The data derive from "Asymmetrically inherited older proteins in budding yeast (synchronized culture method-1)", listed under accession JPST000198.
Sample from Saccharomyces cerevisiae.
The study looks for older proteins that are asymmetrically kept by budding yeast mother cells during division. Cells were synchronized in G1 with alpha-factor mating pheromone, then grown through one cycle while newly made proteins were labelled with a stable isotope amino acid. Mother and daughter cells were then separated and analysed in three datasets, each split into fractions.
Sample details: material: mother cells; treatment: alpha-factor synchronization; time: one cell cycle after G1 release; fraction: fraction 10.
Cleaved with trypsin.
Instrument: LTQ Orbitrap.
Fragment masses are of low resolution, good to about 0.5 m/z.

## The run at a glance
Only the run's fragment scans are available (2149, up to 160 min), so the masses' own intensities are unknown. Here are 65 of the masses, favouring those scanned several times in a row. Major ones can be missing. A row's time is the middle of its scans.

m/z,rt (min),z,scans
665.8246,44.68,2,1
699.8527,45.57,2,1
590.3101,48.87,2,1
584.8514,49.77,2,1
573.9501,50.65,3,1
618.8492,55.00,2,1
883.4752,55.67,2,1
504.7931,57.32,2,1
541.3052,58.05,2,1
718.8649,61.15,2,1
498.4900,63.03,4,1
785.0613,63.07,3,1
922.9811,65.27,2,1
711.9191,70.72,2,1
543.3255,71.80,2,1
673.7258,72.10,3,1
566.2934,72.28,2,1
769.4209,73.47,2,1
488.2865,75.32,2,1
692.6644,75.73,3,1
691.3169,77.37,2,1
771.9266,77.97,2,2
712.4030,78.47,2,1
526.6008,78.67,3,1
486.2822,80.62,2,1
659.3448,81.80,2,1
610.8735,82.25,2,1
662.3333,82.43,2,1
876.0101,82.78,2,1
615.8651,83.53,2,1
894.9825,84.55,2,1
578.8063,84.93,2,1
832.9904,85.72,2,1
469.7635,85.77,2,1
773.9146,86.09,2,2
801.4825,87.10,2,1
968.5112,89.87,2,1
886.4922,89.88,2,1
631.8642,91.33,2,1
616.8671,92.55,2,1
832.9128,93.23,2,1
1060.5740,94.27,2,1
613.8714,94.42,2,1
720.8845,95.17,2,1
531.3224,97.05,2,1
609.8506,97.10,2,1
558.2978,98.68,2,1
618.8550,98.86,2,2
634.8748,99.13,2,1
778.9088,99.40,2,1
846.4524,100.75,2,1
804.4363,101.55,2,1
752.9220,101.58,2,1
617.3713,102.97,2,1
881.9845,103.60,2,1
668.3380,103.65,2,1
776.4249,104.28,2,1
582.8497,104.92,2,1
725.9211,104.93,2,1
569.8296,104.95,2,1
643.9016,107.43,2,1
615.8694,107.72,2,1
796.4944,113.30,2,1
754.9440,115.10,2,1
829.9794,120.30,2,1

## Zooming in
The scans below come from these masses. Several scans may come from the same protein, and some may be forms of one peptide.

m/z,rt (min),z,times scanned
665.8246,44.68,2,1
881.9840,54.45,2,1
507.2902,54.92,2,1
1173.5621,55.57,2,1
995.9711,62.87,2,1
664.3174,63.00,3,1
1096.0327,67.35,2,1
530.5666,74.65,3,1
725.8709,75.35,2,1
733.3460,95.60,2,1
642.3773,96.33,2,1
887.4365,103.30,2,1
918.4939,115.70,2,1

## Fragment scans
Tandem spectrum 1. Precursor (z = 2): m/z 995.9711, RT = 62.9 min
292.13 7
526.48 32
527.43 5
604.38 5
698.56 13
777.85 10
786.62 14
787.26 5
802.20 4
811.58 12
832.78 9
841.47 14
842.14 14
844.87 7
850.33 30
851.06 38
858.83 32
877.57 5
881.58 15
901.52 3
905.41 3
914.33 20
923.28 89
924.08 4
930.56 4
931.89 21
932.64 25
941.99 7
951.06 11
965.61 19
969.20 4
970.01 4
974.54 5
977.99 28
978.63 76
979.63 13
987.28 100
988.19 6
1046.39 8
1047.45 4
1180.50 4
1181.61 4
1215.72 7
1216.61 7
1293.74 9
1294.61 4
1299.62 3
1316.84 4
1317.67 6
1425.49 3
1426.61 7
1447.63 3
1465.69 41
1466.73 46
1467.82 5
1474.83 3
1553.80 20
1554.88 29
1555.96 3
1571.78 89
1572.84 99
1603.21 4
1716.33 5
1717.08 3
Putative IDs:
1. MC[+57.0215]KPGTTFQELGDHIEK (0.99)
Interpreted peaks: 292.13: b2 | 526.48: y4 | 527.43: y4 iso1 | 698.56: y6 | 786.62: y14^2 | 811.58: y7 | 841.47: y15-H2O^2 | 858.83: b15^2 | 905.41: b8-H2O | 923.28: b16^2 or b8 | 930.56: y16^2 | 987.28: p-H2O^2 | 1180.50: b10 | 1181.61: b10 iso1 | 1215.72: y10 | 1293.74: b11 | 1294.61: b11 iso1 | 1299.62: y11-NH3 | 1316.84: y11 | 1447.63: b13-H2O | 1465.69: b13 | 1466.73: b13 iso1 | 1474.83: y13 | 1553.80: y14-H2O | 1554.88: y14-NH3 | 1555.96: y14-NH3 iso1 | 1571.78: y14 | 1572.84: y14 iso1

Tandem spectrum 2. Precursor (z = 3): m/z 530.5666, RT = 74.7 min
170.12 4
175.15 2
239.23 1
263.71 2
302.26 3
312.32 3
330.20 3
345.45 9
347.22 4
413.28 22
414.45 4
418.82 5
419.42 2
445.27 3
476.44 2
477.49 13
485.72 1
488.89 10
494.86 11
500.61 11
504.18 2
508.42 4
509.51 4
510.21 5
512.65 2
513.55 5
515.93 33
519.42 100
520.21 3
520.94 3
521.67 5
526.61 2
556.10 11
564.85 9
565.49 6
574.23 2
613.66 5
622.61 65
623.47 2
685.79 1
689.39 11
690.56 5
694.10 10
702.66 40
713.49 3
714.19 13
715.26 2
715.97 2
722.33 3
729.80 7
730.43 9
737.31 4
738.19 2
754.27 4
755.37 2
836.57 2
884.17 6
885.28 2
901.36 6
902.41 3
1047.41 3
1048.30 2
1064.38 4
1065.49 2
Putative IDs:
1. WC[+57.0215]DEYFYITHR (0.99)
Interpreted peaks: 175.15: y1 | 312.32: y2 | 345.45: y5^2 | 347.22: b2 | 413.28: y3 | 414.45: y3 iso1 | 418.82: y6^2 | 500.61: y7^2 | 508.42: y4-H2O | 556.10: y8-H2O^2 or y8-NH3^2 | 564.85: y8^2 | 622.61: y9^2 | 689.39: y5 | 690.56: y5 iso1 | 702.66: y10^2 | 754.27: b5 | 755.37: b5 iso1 | 836.57: y6 | 901.36: b6 | 902.41: b6 iso1 | 1064.38: b7 | 1065.49: b7 iso1

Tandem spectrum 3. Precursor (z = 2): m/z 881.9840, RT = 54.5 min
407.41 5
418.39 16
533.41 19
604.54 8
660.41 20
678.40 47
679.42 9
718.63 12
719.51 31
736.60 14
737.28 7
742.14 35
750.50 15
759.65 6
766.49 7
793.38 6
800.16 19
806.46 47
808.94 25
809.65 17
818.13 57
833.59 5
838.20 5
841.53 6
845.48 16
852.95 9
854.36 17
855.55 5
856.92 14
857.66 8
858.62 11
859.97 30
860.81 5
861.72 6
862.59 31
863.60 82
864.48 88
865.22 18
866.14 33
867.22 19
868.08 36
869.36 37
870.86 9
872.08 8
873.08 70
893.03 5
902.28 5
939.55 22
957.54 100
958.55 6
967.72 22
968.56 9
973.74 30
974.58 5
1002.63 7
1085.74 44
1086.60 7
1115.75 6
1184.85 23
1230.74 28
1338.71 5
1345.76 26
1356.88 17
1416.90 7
Putative IDs:
1. KYDTAVKPVIDDATVK (0.99)
Interpreted peaks: 407.41: b3 | 418.39: y4 | 533.41: y5 | 660.41: b6-H2O | 678.40: b6 | 679.42: b6 iso1 | 736.60: y14^2 | 759.65: b14^2 | 806.46: b7 | 808.94: b15^2 or y15-H2O^2 | 818.13: y15^2 | 873.08: p-H2O^2 | 939.55: y9-H2O | 957.54: y9 | 958.55: y9 iso1 | 1002.63: b9 | 1085.74: y10 | 1086.60: y10 iso1 | 1115.75: b10 | 1184.85: y11 | 1230.74: b11 | 1345.76: b12 | 1356.88: y13 | 1416.90: b13

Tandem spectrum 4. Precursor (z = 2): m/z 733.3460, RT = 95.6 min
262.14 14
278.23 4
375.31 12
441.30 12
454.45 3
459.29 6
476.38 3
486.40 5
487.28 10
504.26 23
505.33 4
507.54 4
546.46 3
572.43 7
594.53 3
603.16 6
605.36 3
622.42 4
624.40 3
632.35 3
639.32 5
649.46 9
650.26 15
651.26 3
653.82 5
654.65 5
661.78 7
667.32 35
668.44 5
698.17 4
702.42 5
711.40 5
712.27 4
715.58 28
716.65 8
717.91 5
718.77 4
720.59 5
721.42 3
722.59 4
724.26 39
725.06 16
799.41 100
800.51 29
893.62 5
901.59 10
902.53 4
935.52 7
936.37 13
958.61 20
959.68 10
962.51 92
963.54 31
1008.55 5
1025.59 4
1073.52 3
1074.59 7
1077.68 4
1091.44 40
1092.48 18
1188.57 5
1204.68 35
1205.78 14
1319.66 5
Putative IDs:
1. FNLEYPNFYMK (0.99)
Interpreted peaks: 262.14: b2 | 278.23: y2 | 375.31: b3 | 441.30: y3 | 476.38: a4 | 486.40: b4-H2O | 487.28: b4-NH3 | 504.26: b4 | 505.33: b4 iso1 | 546.46: y8^2 | 639.32: a5 | 649.46: b5-H2O | 650.26: b5-NH3 | 651.26: b5-NH3 iso1 | 667.32: b5 | 668.44: b5 iso1 | 702.42: y5 | 724.26: p-H2O^2 | 799.41: y6 | 800.51: y6 iso1 | 962.51: y7 | 963.54: y7 iso1 | 1008.55: b8-NH3 | 1025.59: b8 | 1073.52: y8-H2O | 1091.44: y8 | 1092.48: y8 iso1 | 1188.57: b9 | 1204.68: y9 | 1205.78: y9 iso1 | 1319.66: b10

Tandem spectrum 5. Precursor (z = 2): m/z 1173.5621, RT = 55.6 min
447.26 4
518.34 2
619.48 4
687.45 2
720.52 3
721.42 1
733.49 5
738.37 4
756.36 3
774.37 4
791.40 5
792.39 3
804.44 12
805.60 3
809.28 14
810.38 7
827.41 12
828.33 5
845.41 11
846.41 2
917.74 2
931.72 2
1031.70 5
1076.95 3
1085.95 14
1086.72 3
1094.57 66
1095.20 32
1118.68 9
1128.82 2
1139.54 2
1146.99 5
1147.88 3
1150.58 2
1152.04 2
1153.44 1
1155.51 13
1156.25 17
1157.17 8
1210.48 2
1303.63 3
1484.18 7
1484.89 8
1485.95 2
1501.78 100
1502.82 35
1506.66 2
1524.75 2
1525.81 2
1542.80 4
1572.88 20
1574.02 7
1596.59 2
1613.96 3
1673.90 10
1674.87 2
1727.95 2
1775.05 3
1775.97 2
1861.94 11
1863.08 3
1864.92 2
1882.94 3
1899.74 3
Putative IDs:
1. SAPNDSTTAPTNASNIANTASVNK (0.99)
Interpreted peaks: 447.26: y4 | 518.34: y5 | 619.48: y6 | 733.49: y7 | 756.36: b8-H2O | 774.37: b8 | 804.44: y8 | 805.60: y8 iso1 | 827.41: b9-H2O | 845.41: b9 | 846.41: b9 iso1 | 917.74: y9 | 1031.70: y10 | 1094.57: y22^2 | 1118.68: y11 | 1139.54: b12-H2O | 1210.48: b13-H2O | 1303.63: y13 | 1484.89: y15-NH3 | 1485.95: y15-NH3 iso1 | 1501.78: y15 | 1502.82: y15 iso1 | 1524.75: b16-H2O | 1542.80: b16 | 1572.88: y16 | 1574.02: y16 iso1 | 1613.96: b17 | 1673.90: y17 | 1674.87: y17 iso1 | 1775.05: y18 | 1775.97: y18 iso1 | 1861.94: y19 | 1863.08: y19 iso1 | 1882.94: b20-NH3

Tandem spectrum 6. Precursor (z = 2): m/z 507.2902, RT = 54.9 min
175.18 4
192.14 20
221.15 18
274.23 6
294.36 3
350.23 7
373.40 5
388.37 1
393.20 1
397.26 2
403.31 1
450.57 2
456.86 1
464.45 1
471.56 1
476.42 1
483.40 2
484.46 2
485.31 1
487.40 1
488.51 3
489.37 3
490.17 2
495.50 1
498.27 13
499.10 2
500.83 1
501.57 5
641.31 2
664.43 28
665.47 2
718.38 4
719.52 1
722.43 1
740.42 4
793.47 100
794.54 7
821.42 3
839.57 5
Putative IDs: no confident match

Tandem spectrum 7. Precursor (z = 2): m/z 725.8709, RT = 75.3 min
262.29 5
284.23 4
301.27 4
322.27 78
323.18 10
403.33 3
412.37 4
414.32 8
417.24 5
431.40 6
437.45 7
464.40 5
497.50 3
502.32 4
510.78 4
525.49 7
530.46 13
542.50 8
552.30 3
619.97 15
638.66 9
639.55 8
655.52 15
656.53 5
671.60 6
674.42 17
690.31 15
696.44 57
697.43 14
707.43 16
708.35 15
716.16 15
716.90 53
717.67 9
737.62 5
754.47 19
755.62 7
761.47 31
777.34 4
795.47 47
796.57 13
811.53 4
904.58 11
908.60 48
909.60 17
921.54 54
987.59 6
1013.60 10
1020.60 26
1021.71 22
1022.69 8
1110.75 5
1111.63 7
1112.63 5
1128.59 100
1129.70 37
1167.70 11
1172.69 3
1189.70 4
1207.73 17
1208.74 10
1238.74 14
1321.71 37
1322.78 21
Putative IDs:
1. IVAFVC[+57.0215]SPISDSR (0.99)
Interpreted peaks: 262.29: y2 | 284.23: b3 | 403.33: a4 | 414.32: b4-NH3 | 431.40: b4 | 464.40: y4 | 510.78: y9^2 | 530.46: b5 | 619.97: y11^2 | 674.42: y6 | 690.31: b6 | 716.90: p-H2O^2 | 761.47: y7 | 777.34: b7 | 921.54: y8 | 987.59: b9 | 1020.60: y9 | 1167.70: y10 | 1172.69: b11-NH3 | 1189.70: b11 | 1238.74: y11

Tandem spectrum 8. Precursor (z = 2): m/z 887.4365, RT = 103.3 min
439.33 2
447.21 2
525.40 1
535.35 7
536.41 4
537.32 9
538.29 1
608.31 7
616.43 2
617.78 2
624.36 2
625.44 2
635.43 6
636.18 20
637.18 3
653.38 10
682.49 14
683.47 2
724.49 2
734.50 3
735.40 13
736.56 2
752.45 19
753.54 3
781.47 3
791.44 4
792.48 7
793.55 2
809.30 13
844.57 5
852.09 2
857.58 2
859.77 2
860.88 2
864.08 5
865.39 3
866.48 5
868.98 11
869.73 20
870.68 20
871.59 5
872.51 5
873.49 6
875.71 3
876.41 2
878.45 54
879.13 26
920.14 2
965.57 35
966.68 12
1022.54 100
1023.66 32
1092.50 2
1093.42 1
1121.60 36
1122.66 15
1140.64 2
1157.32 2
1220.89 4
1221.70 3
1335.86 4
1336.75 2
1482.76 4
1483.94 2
Putative IDs:
1. QYFDVVGPSVFSC[+57.0215]LR (0.98)
Interpreted peaks: 439.33: b3 | 535.35: y4 | 537.32: b4-NH3 | 538.29: b4-NH3 iso1 | 625.44: a5 | 635.43: b5-H2O | 653.38: b5 | 682.49: y5 | 683.47: y5 iso1 | 724.49: a6 | 734.50: b6-H2O | 735.40: b6-NH3 | 736.56: b6-NH3 iso1 | 752.45: b6 | 753.54: b6 iso1 | 781.47: y6 | 791.44: b7-H2O | 792.48: b7-NH3 | 793.55: b7-NH3 iso1 | 809.30: b7 | 878.45: p-H2O^2 | 965.57: y8 | 966.68: y8 iso1 | 1022.54: y9 | 1023.66: y9 iso1 | 1092.50: b10 | 1093.42: b10 iso1 | 1121.60: y10 | 1122.66: y10 iso1 | 1335.86: y12 | 1336.75: y12 iso1 | 1482.76: y13 | 1483.94: y13 iso1

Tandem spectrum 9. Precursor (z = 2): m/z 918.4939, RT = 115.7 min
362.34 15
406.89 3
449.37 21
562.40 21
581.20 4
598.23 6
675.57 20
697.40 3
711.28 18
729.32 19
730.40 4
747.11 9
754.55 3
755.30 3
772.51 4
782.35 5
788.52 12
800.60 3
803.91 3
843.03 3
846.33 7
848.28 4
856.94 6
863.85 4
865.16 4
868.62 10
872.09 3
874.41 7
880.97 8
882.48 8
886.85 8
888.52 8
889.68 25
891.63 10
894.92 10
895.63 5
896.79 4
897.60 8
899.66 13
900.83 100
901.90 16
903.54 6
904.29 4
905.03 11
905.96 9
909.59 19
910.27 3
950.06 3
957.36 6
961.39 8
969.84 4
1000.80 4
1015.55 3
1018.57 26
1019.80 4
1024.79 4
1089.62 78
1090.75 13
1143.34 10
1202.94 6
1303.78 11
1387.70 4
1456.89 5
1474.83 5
Putative IDs:
1. SVSMQTIAETIILSSAGK (0.99)
Interpreted peaks: 362.34: y4 | 449.37: y5 | 562.40: y6 | 675.57: y7 | 729.32: b7-H2O | 788.52: y8 | 800.60: b8-H2O | 889.68: y9 | 909.59: p-H2O^2 | 1018.57: y10 | 1089.62: y11 | 1090.75: y11 iso1 | 1202.94: y12 | 1303.78: y13 | 1387.70: b13 | 1456.89: b14-H2O | 1474.83: b14

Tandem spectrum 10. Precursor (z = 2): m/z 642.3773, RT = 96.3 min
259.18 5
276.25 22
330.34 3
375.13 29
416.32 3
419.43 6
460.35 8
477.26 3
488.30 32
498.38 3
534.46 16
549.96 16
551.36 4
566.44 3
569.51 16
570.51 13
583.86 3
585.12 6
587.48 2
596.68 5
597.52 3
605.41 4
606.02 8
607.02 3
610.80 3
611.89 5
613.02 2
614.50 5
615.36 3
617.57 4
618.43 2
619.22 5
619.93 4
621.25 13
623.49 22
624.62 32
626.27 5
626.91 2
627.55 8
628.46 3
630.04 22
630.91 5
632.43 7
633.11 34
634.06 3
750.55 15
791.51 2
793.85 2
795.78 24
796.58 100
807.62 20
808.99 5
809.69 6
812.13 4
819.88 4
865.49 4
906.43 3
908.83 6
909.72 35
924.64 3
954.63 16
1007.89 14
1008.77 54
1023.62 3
Putative IDs:
1. FQVIPEYLIR[+6.0201] (0.98)
Interpreted peaks: 259.18: b2-NH3 | 276.25: b2 | 375.13: b3 | 460.35: a4 | 488.30: b4 | 570.51: y4 | 633.11: p-H2O^2 | 796.58: y6 | 909.72: y7 | 1008.77: y8

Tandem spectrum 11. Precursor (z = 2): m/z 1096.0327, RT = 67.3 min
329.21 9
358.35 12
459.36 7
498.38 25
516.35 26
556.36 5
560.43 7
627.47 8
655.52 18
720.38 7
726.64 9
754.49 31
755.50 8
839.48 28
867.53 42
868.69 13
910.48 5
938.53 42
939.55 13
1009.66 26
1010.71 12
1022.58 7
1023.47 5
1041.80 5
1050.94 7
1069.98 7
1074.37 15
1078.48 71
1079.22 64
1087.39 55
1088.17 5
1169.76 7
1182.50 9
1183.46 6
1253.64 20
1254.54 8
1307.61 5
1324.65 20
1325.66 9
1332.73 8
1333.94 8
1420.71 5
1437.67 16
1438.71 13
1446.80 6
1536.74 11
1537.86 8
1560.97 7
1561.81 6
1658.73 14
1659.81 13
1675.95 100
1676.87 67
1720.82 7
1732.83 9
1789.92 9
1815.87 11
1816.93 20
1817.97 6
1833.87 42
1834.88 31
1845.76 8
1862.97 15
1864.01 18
Putative IDs:
1. RGDNIVVLAAC[+57.0215]YNNDGTPNK (0.99)
Interpreted peaks: 329.21: b3 | 358.35: y3 | 459.36: y4 | 498.38: y5-H2O | 516.35: y5 | 556.36: b5 | 627.47: a6 or y11^2 | 655.52: b6 | 726.64: a7 | 754.49: b7 | 755.50: b7 iso1 | 839.48: a8 | 867.53: b8 | 868.69: b8 iso1 | 910.48: a9 | 938.53: b9 | 939.55: b9 iso1 | 1009.66: b10 | 1010.71: b10 iso1 | 1022.58: y9 | 1023.47: y9 iso1 | 1087.39: p-H2O^2 | 1169.76: b11 | 1182.50: y10 | 1183.46: y10 iso1 | 1253.64: y11 | 1254.54: y11 iso1 | 1307.61: y12-NH3 | 1324.65: y12 | 1325.66: y12 iso1 | 1332.73: b12 | 1420.71: y13-NH3 | 1437.67: y13 | 1438.71: y13 iso1 | 1446.80: b13 | 1536.74: y14 | 1537.86: y14 iso1 | 1560.97: b14 | 1561.81: b14 iso1 | 1658.73: b15-NH3 | 1659.81: b15-NH3 iso1 | 1675.95: b15 | 1676.87: b15 iso1 | 1732.83: b16 | 1815.87: b17-H2O | 1816.93: b17-NH3 | 1817.97: b17-NH3 iso1 | 1833.87: b17 | 1834.88: b17 iso1 | 1862.97: y17 | 1864.01: y17 iso1

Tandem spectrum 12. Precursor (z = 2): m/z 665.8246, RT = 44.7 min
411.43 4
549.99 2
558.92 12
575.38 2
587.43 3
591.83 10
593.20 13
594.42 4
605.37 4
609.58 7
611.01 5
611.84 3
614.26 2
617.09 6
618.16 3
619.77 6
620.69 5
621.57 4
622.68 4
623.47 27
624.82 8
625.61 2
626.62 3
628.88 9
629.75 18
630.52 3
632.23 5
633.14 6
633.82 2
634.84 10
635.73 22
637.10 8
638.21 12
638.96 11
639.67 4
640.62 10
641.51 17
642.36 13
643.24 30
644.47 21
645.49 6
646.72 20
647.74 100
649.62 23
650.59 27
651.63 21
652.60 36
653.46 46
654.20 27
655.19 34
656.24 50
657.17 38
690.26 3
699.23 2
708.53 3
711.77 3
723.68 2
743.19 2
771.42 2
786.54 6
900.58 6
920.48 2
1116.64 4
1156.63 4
Putative IDs:
1. LTSENYPDVHR (0.90)
Interpreted peaks: 411.43: y3 | 558.92: y9^2 | 605.37: y5-H2O | 623.47: y5 | 690.26: b6-H2O | 786.54: y6 | 900.58: y7 | 920.48: b8 | 1116.64: y9 | 1156.63: b10

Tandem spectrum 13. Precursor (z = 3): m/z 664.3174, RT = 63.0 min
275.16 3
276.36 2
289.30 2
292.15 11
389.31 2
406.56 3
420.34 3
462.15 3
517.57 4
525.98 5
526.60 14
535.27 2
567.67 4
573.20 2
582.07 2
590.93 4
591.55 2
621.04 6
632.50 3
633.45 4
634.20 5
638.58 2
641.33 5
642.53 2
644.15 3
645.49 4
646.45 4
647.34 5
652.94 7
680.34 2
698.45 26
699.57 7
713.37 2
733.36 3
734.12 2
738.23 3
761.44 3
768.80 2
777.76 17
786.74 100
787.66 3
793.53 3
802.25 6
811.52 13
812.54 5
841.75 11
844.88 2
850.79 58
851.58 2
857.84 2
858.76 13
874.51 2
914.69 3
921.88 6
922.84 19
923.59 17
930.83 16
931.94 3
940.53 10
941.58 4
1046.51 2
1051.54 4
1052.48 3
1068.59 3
Same neutral mass as scan 1, in a different charge state and at about the same time. Shared peaks include that scan's b2, b15^2, y6, y7, y14^2 and y16^2.
Putative IDs:
1. MC[+57.0215]KPGTTFQELGDHIEK (0.99)
Interpreted peaks: 292.15: b2 | 389.31: y3 | 420.34: b3 | 526.60: b9^2 or y4 | 590.93: b10^2 | 641.33: y5 | 698.45: y6 | 699.57: y6 iso1 | 733.36: b13^2 | 777.76: y14-H2O^2 or y14-NH3^2 | 786.74: y14^2 | 811.52: y7 | 812.54: y7 iso1 | 841.75: y15-H2O^2 | 850.79: y15^2 | 858.76: b15^2 | 922.84: b16^2 | 930.83: y16^2 | 940.53: y8 | 941.58: y8 iso1 | 1051.54: b9 | 1052.48: b9 iso1 | 1068.59: y9

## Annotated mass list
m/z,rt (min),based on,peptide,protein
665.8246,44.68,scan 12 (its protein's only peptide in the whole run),LTSENYPDVHR,DLD2 (rests on one peptide)
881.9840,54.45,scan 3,KYDTAVKPVIDDATVK,SHE10
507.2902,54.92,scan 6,not assigned,-
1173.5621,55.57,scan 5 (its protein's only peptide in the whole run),SAPNDSTTAPTNASNIANTASVNK,CST6 (rests on one peptide)
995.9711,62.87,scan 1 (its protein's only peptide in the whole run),MC[+57.0215]KPGTTFQELGDHIEK,MAP1 (rests on one peptide)
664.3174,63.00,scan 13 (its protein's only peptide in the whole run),MC[+57.0215]KPGTTFQELGDHIEK,MAP1 (rests on one peptide)
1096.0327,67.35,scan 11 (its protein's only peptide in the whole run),RGDNIVVLAAC[+57.0215]YNNDGTPNK,GLN1 (rests on one peptide)
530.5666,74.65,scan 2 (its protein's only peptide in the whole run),WC[+57.0215]DEYFYITHR,HEM13 (rests on one peptide)
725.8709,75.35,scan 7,IVAFVC[+57.0215]SPISDSR,RPN10
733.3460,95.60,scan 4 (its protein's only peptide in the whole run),FNLEYPNFYMK,NOC4 (rests on one peptide)
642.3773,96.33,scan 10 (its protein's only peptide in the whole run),FQVIPEYLIR[+6.0201],YVH1 (rests on one peptide)
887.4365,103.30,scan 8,QYFDVVGPSVFSC[+57.0215]LR,GCN1
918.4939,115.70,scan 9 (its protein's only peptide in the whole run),SVSMQTIAETIILSSAGK,SRB5 (rests on one peptide)